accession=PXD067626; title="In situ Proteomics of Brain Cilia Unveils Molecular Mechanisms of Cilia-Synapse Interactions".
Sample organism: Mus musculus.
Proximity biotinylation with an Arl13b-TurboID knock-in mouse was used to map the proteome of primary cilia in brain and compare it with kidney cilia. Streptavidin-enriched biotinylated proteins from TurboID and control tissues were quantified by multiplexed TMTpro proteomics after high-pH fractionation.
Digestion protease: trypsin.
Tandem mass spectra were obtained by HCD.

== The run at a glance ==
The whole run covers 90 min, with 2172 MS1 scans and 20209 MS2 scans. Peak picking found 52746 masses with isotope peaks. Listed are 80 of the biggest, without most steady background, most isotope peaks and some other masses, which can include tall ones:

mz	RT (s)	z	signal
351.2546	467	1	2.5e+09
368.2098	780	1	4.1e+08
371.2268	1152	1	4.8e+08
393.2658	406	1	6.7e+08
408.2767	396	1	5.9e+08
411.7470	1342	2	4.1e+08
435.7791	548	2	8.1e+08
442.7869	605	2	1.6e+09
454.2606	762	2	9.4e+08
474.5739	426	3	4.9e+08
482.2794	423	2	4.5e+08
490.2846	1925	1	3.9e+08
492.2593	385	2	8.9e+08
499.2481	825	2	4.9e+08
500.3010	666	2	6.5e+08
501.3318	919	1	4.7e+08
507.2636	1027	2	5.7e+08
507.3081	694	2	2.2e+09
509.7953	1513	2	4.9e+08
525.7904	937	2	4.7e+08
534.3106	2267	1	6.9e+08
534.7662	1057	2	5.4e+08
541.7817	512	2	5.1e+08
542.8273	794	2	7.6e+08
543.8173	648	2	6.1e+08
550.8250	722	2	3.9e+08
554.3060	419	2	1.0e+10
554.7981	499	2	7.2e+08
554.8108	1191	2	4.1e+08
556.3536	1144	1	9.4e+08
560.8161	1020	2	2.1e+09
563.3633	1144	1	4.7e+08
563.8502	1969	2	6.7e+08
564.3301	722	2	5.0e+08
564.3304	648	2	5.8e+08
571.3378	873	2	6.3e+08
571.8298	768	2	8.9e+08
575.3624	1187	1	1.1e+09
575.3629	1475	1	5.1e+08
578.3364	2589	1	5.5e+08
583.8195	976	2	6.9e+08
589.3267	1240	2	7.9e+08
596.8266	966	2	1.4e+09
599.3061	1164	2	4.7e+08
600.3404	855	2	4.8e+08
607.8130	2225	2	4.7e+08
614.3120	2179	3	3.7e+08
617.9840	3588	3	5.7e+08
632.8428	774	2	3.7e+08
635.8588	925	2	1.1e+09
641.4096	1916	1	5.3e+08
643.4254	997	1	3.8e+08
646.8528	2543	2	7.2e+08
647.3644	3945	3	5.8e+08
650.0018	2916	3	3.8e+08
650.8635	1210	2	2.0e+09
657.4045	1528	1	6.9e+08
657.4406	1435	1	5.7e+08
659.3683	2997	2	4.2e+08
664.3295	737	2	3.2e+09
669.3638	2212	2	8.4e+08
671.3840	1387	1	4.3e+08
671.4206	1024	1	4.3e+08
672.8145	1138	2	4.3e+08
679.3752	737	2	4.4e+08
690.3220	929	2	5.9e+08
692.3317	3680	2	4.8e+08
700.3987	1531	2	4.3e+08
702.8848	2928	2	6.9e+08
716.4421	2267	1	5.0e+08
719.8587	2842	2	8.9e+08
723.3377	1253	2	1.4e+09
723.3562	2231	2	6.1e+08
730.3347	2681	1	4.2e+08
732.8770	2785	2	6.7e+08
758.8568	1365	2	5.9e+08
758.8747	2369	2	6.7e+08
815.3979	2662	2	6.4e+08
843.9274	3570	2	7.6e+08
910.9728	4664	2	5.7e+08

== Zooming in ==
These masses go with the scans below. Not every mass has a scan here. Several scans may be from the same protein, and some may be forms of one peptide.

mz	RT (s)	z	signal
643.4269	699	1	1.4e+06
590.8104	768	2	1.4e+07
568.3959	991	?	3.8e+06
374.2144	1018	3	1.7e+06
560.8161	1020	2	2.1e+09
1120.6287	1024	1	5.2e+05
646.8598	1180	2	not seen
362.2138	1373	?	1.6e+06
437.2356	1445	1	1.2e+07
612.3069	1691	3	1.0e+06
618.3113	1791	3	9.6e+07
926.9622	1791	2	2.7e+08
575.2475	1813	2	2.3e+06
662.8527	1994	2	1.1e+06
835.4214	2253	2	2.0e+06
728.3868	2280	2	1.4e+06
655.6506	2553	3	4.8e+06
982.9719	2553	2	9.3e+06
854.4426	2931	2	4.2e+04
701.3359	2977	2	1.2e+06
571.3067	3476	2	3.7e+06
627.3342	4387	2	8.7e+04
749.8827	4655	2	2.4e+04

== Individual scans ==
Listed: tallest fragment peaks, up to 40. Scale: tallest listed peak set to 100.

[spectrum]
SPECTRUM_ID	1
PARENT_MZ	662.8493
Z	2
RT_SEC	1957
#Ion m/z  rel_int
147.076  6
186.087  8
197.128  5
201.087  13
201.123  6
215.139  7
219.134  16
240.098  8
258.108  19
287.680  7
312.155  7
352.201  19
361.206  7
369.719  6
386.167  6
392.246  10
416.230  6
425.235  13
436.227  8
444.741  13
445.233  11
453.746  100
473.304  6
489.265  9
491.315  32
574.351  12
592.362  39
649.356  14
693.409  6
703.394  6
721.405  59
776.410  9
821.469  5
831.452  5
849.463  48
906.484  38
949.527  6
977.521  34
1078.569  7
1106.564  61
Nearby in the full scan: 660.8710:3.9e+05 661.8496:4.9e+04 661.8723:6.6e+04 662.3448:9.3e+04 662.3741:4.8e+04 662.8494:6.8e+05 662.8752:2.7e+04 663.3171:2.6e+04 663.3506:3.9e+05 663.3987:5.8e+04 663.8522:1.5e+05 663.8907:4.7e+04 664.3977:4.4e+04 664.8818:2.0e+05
Interpretation: (+304.21)-SVTEQGAELS, 0.99
From: 14-3-3 protein zeta/delta (Ywhaz, P63101)
Interpreted peaks: 1106.56 -> b8, 721.41 -> b4, 849.46 -> b5, 592.36 -> b3, 906.48 -> b6, 977.52 -> b7, 491.32 -> b2, 258.11 -> internal-EQ, 219.13 -> y2, 201.09 -> internal-AE, 574.35 -> b3-H2O, 392.25 -> b1, 186.09 -> internal-QG, 240.10 -> internal-EQ-H2O, 1078.57 -> a8, 201.12 -> y2-H2O, 703.39 -> b4-H2O, 693.41 -> a4, 473.30 -> b2-H2O, 386.17 -> internal-EQGA, 949.53 -> a7, 821.47 -> a5, 831.45 -> b5-H2O

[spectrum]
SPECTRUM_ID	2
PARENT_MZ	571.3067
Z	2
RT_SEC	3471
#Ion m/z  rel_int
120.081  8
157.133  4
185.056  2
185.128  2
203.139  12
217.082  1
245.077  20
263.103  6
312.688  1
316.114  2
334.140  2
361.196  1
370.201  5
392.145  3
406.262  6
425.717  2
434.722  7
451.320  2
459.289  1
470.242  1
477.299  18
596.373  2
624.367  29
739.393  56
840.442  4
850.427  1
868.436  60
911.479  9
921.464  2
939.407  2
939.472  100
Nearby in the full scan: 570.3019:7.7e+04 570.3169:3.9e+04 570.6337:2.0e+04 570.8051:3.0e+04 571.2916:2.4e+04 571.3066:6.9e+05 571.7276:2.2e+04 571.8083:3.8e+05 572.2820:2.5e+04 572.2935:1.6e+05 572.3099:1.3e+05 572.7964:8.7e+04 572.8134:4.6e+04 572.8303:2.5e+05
Interpretation: (+304.21)-TAFDEAIA, 0.99
From: 14-3-3 protein zeta/delta (Ywhaz, P63101) (or a close relative)
Interpreted peaks: 939.47 -> b6, 868.44 -> b5, 739.39 -> b4, 624.37 -> b3, 245.08 -> internal-DE, 477.30 -> b2, 203.14 -> y2, 911.48 -> a6, 120.08 -> imm(F), 263.10 -> internal-FD, 406.26 -> b1, 840.44 -> a5, 392.15 -> internal-FDE, 334.14 -> internal-AFD, 921.46 -> b6-H2O, 596.37 -> a3, 185.13 -> y2-H2O, 316.11 -> internal-DEA, 459.29 -> b2-H2O, 217.08 -> internal-DE-CO, 850.43 -> b5-H2O

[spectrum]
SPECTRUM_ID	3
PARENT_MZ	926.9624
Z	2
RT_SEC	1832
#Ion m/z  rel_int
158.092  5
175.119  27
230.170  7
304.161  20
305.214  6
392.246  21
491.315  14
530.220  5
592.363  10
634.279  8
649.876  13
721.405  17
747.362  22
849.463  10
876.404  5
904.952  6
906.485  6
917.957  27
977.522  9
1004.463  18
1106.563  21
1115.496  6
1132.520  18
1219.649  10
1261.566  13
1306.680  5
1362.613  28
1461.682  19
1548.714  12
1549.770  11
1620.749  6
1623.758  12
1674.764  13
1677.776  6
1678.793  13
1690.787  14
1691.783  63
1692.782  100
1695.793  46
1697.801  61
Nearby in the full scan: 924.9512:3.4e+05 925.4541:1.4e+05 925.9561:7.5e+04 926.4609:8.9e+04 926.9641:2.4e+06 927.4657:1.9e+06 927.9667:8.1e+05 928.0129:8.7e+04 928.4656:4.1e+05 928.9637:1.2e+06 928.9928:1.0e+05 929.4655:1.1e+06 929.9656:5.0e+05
Relative to scan 1, the neutral mass is about 528.23 Da heavier. Shared peaks include scan 1's b1, b2, b3, b4, b5, b6, b7 and b8. Moved by the same mass: that scan's y2 to 747.36 (y6 here).
Interpretation: (+304.21)-SVTEQGAELSNEER, 0.99
From: 14-3-3 protein zeta/delta (Ywhaz, P63101)
Interpreted peaks: 1362.61 -> y12, 917.96 -> precursor-H2O^2+, 175.12 -> y1, 747.36 -> y6, 392.25 -> b1, 1106.56 -> b8, 304.16 -> y2, 1461.68 -> y13, 1132.52 -> y10, 1004.46 -> y9, 721.41 -> b4, 491.32 -> b2, 1261.57 -> y11, 1549.77 -> b12, 849.46 -> b5, 592.36 -> b3, 1219.65 -> b9, 977.52 -> b7, 634.28 -> y5, 305.21 -> whole tag, 1115.50 -> y10-NH3, 906.49 -> b6, 876.40 -> y7, 530.22 -> y4-NH3, 1306.68 -> b10, 158.09 -> y1-NH3

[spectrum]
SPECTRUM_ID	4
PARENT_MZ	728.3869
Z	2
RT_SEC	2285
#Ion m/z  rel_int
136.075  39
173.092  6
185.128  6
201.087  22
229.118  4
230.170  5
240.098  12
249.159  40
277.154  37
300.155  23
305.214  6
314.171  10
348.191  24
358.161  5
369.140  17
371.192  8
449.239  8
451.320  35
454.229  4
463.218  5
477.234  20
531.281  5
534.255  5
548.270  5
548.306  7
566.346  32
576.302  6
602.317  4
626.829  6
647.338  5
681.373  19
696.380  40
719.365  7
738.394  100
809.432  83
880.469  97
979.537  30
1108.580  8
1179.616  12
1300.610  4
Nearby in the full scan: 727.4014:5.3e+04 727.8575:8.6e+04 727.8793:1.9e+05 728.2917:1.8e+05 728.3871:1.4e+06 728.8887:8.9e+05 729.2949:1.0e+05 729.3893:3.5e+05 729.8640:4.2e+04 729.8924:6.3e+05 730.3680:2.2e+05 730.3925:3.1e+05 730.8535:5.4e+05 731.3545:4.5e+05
Interpretation: YLAEVAAGDDK(+304.21), 0.99
From: 14-3-3 protein zeta/delta (Ywhaz, P63101)
Interpreted peaks: 738.39 -> y4, 880.47 -> y6, 809.43 -> y5, 249.16 -> a2, 136.08 -> imm(Y), 277.15 -> b2, 451.32 -> y1, 566.35 -> y2, 979.54 -> y7, 348.19 -> b3, 300.16 -> internal-AEV, 201.09 -> internal-AE, 477.23 -> b4, 681.37 -> y3, 1179.62 -> y9, 314.17 -> internal-LAE, 449.24 -> a4, 371.19 -> internal-AEVA, 1108.58 -> y8, 548.31 -> a5, 173.09 -> internal-AE-CO, 185.13 -> internal-LA, 576.30 -> b5, 305.21 -> whole tag, 647.34 -> b6, 229.12 -> internal-EV

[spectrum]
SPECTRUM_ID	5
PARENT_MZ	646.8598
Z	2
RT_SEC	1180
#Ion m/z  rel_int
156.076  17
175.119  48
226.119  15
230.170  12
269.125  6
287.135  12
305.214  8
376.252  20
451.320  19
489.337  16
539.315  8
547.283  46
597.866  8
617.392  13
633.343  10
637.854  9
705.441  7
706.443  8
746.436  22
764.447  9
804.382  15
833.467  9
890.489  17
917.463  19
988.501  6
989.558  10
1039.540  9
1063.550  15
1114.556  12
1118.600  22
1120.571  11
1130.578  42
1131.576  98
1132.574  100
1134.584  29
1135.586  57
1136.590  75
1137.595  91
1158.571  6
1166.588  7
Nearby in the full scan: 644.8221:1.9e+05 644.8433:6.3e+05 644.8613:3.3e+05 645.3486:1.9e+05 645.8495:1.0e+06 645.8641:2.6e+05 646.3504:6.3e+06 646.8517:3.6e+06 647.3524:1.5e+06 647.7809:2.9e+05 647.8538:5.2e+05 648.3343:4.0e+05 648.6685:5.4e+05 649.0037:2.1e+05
Interpretation: (+304.21)-AIQESGVER, 0.99
From: Proteasome subunit beta type-6 (Psmb6, Q60692)
Interpreted peaks: 175.12 -> y1, 547.28 -> y5, 746.44 -> b4, 1118.60 -> b8, 376.25 -> b1, 917.46 -> y8, 890.49 -> b6, 489.34 -> b2, 804.38 -> y7, 617.39 -> b3, 287.14 -> y2-NH3, 989.56 -> b7, 637.85 -> precursor-H2O^2+, 833.47 -> b5, 305.21 -> whole tag

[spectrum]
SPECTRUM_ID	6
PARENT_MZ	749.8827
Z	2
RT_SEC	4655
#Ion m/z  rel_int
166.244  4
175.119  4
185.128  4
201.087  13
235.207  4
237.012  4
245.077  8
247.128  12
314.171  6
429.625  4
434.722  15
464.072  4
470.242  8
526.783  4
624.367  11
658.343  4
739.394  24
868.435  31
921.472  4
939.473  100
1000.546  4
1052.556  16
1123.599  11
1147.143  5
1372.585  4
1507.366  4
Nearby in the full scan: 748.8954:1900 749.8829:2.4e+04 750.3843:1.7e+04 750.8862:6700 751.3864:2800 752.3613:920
Relative to scan 2, this peptide measures about 357.15 Da heavier. The peaks in common include that scan's b3, b4, b5 and b6.
Interpretation: (+304.21)-TAFDEAIAELD, 0.99
From: 14-3-3 protein zeta/delta (Ywhaz, P63101) (or a close relative)
Interpreted peaks: 939.47 -> b6, 868.44 -> b5, 739.39 -> b4, 1052.56 -> b7, 201.09 -> internal-EA, 247.13 -> y2, 624.37 -> b3, 1123.60 -> b8, 245.08 -> internal-DE, 314.17 -> internal-EAI, 185.13 -> internal-AI

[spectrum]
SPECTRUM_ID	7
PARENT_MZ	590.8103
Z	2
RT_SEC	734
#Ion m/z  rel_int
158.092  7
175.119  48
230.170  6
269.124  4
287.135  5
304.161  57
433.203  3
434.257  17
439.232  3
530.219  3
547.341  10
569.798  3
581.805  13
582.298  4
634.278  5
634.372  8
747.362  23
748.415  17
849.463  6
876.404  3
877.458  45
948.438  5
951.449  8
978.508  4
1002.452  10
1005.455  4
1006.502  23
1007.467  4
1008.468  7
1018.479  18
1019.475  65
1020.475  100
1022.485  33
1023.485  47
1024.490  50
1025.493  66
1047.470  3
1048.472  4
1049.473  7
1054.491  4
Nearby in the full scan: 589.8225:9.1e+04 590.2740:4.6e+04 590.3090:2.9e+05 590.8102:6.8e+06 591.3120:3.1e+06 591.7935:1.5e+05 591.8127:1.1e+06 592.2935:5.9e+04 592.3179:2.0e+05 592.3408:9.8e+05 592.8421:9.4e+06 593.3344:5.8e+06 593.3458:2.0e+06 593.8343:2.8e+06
Relative to scan 3, this peptide measures about 672.30 Da lighter. The peaks in common include that scan's y1, y2, y5 and y6. Shifted by that mass: scan 3's b8 to 434.26 (b1 here), b9 to 547.34 (b2 here), b10 to 634.37 (b3 here), b12 to 877.46 (b5 here).
Interpretation: (+304.21)-ELSNEER, 0.99
From: 14-3-3 protein zeta/delta (Ywhaz, P63101) (or a close relative)
Interpreted peaks: 304.16 -> y2, 175.12 -> y1, 877.46 -> b5, 1006.50 -> b6, 747.36 -> y6, 748.42 -> b4, 434.26 -> b1, 581.81 -> precursor-H2O^2+, 547.34 -> b2, 634.37 -> b3, 158.09 -> y1-NH3, 849.46 -> a5, 287.14 -> y2-NH3, 634.28 -> y5, 582.30 -> precursor-NH3^2+, 978.51 -> a6, 530.22 -> y4-NH3, 433.20 -> y3

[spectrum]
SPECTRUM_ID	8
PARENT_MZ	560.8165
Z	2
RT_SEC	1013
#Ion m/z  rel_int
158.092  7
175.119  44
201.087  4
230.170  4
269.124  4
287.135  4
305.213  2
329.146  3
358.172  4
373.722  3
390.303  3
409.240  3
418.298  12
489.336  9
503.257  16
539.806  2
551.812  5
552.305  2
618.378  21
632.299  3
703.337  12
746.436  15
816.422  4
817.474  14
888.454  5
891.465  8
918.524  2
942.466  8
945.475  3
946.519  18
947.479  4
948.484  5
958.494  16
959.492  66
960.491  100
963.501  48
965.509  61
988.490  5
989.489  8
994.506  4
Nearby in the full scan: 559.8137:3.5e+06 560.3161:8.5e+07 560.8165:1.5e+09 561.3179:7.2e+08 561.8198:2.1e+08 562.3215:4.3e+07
Interpretation: (+304.21)-LAEQAER, 0.99
From: 14-3-3 protein zeta/delta (Ywhaz, P63101) (or a close relative)
Interpreted peaks: 175.12 -> y1, 618.38 -> b3, 946.52 -> b6, 503.26 -> y4, 746.44 -> b4, 817.47 -> b5, 703.34 -> y6, 418.30 -> b1, 489.34 -> b2, 158.09 -> y1-NH3, 551.81 -> precursor-H2O^2+, 287.14 -> y2-NH3, 358.17 -> y3-NH3, 329.15 -> internal-AEQ, 390.30 -> a1, 632.30 -> y5, 305.21 -> whole tag, 918.52 -> a6, 552.31 -> precursor-NH3^2+

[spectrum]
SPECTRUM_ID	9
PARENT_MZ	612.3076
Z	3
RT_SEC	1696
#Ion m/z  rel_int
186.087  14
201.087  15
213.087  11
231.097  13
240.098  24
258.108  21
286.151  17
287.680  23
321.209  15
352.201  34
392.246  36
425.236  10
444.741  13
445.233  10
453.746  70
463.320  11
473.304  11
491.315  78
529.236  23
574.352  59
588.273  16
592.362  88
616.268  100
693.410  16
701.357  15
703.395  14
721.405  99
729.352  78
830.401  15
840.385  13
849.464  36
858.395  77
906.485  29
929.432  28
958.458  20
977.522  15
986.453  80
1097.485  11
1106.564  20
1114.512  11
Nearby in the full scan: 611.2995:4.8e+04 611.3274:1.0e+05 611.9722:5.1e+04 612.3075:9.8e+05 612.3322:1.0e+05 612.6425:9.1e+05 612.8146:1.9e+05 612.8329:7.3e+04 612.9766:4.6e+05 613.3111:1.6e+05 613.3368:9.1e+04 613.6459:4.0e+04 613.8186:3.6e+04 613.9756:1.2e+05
Relative to scan 3, the neutral mass is about 18.01 Da lighter. Shared peaks include scan 3's b1, b2, b3, b4, b5, b6, b7 and b8. Moved by the same mass: scan 3's y2 to 286.15, y5 to 616.27, y6 to 729.35, y7 to 858.40, y9 to 986.45.
Interpretation: (+304.21)-SVTEQGAELSNEE(-18.01)R, 0.65 / (+304.21)-SVTEQGAELSNE(-18.01)ER, 0.20 / something else, 0.15
The site of the modification is ambiguous.
From: 14-3-3 protein zeta/delta (Ywhaz, P63101)
Interpreted peaks (first sequence): 616.27 -> y5, 721.41 -> b4, 592.36 -> b3, 986.45 -> y9, 729.35 -> y6, 491.32 -> b2, 858.40 -> y7, 574.35 -> b3-H2O, 849.46 -> b5, 392.25 -> b1, 906.49 -> b6, 929.43 -> y8, 240.10 -> internal-EQ-H2O, 529.24 -> y4, 258.11 -> internal-EQ, 1106.56 -> b8, 286.15 -> y2, 693.41 -> a4, 201.09 -> internal-AE, 977.52 -> b7, 703.40 -> b4-H2O, 186.09 -> internal-QG, 840.39 -> y7-H2O, 231.10 -> internal-TE, 1097.49 -> y10-NH3, 473.30 -> b2-H2O, 213.09 -> internal-TE-H2O, 463.32 -> a2, 1114.51 -> y10

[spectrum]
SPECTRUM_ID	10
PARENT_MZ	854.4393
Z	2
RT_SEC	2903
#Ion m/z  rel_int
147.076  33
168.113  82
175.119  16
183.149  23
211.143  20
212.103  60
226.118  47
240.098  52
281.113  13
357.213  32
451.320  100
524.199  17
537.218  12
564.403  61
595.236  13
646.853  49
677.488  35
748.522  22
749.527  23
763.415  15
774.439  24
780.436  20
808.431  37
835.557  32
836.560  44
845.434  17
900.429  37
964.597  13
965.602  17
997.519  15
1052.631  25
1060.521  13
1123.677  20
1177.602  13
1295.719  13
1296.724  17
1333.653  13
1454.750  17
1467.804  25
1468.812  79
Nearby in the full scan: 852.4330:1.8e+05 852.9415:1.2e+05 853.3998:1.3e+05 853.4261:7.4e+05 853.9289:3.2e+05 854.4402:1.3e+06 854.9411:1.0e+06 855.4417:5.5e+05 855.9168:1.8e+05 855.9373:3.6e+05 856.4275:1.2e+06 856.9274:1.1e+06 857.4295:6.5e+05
Interpretation: (+304.21)-ETIDNNSVSSPLQ, 0.70 / something else, 0.30
From: Eukaryotic translation initiation factor 3 subunit E (Eif3e, P60229), if the peptide is right
Interpreted peaks: 147.08 -> y1, 357.21 -> y3, 845.43 -> precursor-H2O^2+, 763.42 -> b4, 1060.52 -> b7-H2O, 1177.60 -> b8, 1333.65 -> b10-H2O

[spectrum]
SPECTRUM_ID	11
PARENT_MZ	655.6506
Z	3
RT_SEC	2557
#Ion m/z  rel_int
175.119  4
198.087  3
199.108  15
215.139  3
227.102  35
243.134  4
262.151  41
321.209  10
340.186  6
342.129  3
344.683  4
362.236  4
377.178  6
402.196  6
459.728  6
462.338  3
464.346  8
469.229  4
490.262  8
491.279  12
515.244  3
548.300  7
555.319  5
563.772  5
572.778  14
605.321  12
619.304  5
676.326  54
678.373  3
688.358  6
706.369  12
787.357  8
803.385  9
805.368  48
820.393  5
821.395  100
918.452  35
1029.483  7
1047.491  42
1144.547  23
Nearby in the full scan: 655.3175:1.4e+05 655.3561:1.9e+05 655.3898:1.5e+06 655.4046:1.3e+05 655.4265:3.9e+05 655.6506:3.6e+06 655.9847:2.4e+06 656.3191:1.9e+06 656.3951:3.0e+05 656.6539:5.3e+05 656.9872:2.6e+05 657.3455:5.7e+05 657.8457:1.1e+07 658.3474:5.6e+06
Interpretation: (+304.21)-GEGGTDPELEGELDSR, 0.99
From: Anaphase-promoting complex subunit 2 (Anapc2, Q8BZQ7)
Interpreted peaks: 821.40 -> b6, 676.33 -> y6, 805.37 -> y7, 1047.49 -> b8, 262.15 -> y2, 227.10 -> internal-PE, 918.45 -> b7, 1144.55 -> y10, 199.11 -> internal-PE-CO, 572.78 -> y10^2+, 706.37 -> b5, 491.28 -> b2, 605.32 -> b4, 803.39 -> b6-H2O, 490.26 -> y4, 787.36 -> y7-H2O, 1029.48 -> b8-H2O, 548.30 -> b3, 340.19 -> internal-PEL, 688.36 -> b5-H2O, 377.18 -> y3, 459.73 -> y8^2+, 619.30 -> y5, 563.77 -> y10-H2O^2+, 243.13 -> internal-EL, 362.24 -> b1, 175.12 -> y1, 469.23 -> internal-PELE, 342.13 -> internal-DPE, 215.14 -> internal-EL-CO, 515.24 -> y9-H2O^2+, 678.37 -> a5

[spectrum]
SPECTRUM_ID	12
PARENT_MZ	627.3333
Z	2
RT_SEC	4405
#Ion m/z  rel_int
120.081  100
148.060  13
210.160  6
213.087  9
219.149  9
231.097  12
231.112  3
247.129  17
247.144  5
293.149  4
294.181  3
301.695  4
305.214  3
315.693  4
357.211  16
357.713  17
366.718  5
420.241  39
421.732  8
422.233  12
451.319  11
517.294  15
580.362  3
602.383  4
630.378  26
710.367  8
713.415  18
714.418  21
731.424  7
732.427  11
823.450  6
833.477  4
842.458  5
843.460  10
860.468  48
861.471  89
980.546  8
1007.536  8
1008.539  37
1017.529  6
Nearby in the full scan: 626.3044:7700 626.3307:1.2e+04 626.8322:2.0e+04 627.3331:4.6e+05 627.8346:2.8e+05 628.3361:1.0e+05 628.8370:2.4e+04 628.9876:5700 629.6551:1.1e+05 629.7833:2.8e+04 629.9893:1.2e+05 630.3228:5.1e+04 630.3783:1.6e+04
Interpretation: (+304.21)-DPITEFVE, 0.99
From: Eukaryotic translation initiation factor 3 subunit E (Eif3e, P60229)
Interpreted peaks: 120.08 -> imm(F), 860.47 -> b5, 420.24 -> b1, 630.38 -> b3, 713.42 -> b4-H2O, 247.13 -> y2, 517.29 -> b2, 148.06 -> y1, 231.10 -> internal-TE, 213.09 -> internal-TE-H2O, 219.15 -> internal-FV-CO, 1007.54 -> b6, 731.42 -> b4, 842.46 -> b5-H2O, 247.14 -> internal-FV, 602.38 -> a3, 305.21 -> whole tag

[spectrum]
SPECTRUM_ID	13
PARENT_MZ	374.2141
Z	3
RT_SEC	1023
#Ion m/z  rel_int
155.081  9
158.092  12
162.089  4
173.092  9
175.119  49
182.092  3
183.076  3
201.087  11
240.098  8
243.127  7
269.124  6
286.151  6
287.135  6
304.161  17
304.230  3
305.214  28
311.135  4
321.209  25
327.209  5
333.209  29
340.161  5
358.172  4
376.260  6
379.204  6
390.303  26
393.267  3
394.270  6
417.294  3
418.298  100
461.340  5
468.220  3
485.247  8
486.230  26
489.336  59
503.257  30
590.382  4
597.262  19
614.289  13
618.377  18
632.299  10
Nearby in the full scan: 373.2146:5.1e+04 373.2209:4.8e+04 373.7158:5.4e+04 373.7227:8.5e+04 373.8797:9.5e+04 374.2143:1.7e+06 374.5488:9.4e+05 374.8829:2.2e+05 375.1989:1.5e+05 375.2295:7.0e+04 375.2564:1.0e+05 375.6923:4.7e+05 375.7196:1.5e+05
The same neutral mass as scan 8, at another charge and at about the same time. Recurring here: scan 8's b1, b2, b3, y1, y4 and y5.
Interpretation: (+304.21)-LAEQAER, 0.95
From: 14-3-3 protein zeta/delta (Ywhaz, P63101) (or a close relative)
Interpreted peaks: 418.30 -> b1, 489.34 -> b2, 175.12 -> y1, 503.26 -> y4, 305.21 -> whole tag, 486.23 -> y4-NH3, 390.30 -> a1, 618.38 -> b3, 304.16 -> y2, 614.29 -> y5-H2O, 158.09 -> y1-NH3, 201.09 -> internal-AE, 632.30 -> y5, 173.09 -> internal-AE-CO, 485.25 -> y4-H2O, 243.13 -> y4-H2O^2+, 286.15 -> y2-H2O, 287.14 -> y2-NH3, 461.34 -> a2, 358.17 -> y3-NH3, 590.38 -> a3, 183.08 -> internal-AE-H2O

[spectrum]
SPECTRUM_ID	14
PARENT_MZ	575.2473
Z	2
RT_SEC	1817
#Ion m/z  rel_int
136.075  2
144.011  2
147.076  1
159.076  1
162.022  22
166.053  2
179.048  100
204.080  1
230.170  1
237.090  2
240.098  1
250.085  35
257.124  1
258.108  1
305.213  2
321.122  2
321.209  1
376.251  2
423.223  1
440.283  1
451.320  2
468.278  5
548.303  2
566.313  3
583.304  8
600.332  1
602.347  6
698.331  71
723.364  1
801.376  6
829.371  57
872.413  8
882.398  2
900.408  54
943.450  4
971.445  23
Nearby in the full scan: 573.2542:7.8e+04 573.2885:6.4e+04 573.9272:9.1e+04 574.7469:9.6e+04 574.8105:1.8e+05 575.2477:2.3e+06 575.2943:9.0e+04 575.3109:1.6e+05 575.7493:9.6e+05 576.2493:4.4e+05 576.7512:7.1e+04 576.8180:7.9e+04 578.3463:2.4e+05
Interpretation: (+304.21)-YDDMAAC(+57.02), 0.99
From: 14-3-3 protein zeta/delta (Ywhaz, P63101)
Interpreted peaks: 179.05 -> y1, 698.33 -> b3, 829.37 -> b4, 900.41 -> b5, 250.09 -> y2, 971.45 -> b6, 872.41 -> a5, 583.30 -> b2, 801.38 -> a4, 468.28 -> b1, 943.45 -> a6, 321.12 -> y3, 136.08 -> imm(Y), 305.21 -> whole tag, 882.40 -> b5-H2O, 440.28 -> a1

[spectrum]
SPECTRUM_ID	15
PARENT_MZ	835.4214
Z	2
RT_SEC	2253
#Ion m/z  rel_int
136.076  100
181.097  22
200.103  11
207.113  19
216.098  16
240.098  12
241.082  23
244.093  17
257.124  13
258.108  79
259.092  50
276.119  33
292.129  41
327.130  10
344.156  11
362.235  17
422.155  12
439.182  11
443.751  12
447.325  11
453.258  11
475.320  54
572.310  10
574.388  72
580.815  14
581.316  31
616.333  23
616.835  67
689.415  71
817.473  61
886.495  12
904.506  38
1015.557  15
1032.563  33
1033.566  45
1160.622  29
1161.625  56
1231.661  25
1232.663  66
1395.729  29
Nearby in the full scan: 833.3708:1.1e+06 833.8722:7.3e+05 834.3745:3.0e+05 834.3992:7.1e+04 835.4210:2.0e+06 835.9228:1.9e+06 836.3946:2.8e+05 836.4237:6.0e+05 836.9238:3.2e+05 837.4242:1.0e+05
Interpretation: (+304.21)-GIVDQSQQAYQE, 0.99
From: 14-3-3 protein zeta/delta (Ywhaz, P63101)
Interpreted peaks: 136.08 -> imm(Y), 258.11 -> y2-H2O, 574.39 -> b3, 689.42 -> b4, 817.47 -> b5, 475.32 -> b2, 259.09 -> y2-NH3, 292.13 -> internal-YQ, 904.51 -> b6, 276.12 -> y2, 1032.56 -> b7, 1160.62 -> b8, 1231.66 -> b9, 362.24 -> b1, 244.09 -> internal-DQ, 216.10 -> internal-QS, 257.12 -> internal-QQ, 886.50 -> b6-H2O, 422.16 -> y3-NH3, 447.33 -> a2, 439.18 -> y3, 200.10 -> internal-QA, 344.16 -> internal-QSQ

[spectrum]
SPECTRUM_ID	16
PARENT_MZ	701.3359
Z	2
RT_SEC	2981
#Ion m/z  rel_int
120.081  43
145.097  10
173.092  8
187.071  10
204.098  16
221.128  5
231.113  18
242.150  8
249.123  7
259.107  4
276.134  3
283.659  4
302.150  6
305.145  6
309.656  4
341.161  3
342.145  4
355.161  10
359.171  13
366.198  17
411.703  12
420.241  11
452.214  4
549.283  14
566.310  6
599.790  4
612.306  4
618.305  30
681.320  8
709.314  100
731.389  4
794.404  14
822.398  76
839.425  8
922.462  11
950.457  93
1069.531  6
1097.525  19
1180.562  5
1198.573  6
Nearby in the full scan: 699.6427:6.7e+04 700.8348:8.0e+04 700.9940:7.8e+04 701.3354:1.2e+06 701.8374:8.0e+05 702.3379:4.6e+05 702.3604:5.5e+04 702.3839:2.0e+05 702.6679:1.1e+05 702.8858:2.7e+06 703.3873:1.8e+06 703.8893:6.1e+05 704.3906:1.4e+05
Interpretation: (+304.21)-DEC(+57.02)LQFTAN, 0.99
From: Proteasome subunit beta type-6 (Psmb6, Q60692)
Interpreted peaks: 709.31 -> b3, 950.46 -> b5, 822.40 -> b4, 120.08 -> imm(F), 1097.53 -> b6, 231.11 -> internal-FT-H2O, 204.10 -> y2, 794.40 -> a4, 549.28 -> b2, 420.24 -> b1, 922.46 -> a5, 145.10 -> internal-TA-CO, 187.07 -> y2-NH3, 242.15 -> internal-LQ, 173.09 -> internal-TA, 681.32 -> a3, 249.12 -> internal-FT, 1069.53 -> a6, 1198.57 -> b7, 305.15 -> y3, 1180.56 -> b7-H2O, 221.13 -> internal-FT-CO, 452.21 -> y4, 276.13 -> internal-QF

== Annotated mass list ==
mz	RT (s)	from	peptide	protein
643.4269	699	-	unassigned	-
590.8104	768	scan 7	(+304.21)-ELSNEER	Ywhaz (or a close relative)
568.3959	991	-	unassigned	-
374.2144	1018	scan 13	(+304.21)-LAEQAER	Ywhaz (or a close relative)
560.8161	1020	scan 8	(+304.21)-LAEQAER	Ywhaz (or a close relative)
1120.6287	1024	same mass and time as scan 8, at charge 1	(+304.21)-LAEQAER	Ywhaz (or a close relative)
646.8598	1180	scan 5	(+304.21)-AIQESGVER	Psmb6
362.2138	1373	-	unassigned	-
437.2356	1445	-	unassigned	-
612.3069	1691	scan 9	(+304.21)-SVTEQGAELSNEE(-18.01)R (site uncertain)	Ywhaz
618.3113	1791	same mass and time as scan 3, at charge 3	(+304.21)-SVTEQGAELSNEER	Ywhaz
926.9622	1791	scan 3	(+304.21)-SVTEQGAELSNEER	Ywhaz
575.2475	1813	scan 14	(+304.21)-YDDMAAC(+57.02)	Ywhaz
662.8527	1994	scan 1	(+304.21)-SVTEQGAELS	Ywhaz
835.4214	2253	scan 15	(+304.21)-GIVDQSQQAYQE	Ywhaz
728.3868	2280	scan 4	YLAEVAAGDDK(+304.21)	Ywhaz
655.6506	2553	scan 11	(+304.21)-GEGGTDPELEGELDSR	Anapc2
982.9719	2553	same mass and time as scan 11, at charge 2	(+304.21)-GEGGTDPELEGELDSR	Anapc2
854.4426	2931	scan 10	(+304.21)-ETIDNNSVSSPLQ (uncertain)	Eif3e, if the peptide is right
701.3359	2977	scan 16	(+304.21)-DEC(+57.02)LQFTAN	Psmb6
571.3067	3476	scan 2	(+304.21)-TAFDEAIA	Ywhaz (or a close relative)
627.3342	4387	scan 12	(+304.21)-DPITEFVE	Eif3e
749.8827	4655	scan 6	(+304.21)-TAFDEAIAELD	Ywhaz (or a close relative)

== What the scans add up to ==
- Scans 1, 2, 3, 4, 6, 7, 8, 9, 13, 14 and 15: 9 peptides of 14-3-3 protein zeta/delta (Ywhaz, P63101). These scans cover residues 12-25, 28-41, 128-138, 140-151 and 194-204 of its 245 residues. 4 of the peptides could also come from a close relative.
- Scans 5 and 16: 2 peptides of Proteasome subunit beta type-6 (Psmb6, Q60692). These scans cover residues 183-191 and 211-219 of its 238 residues.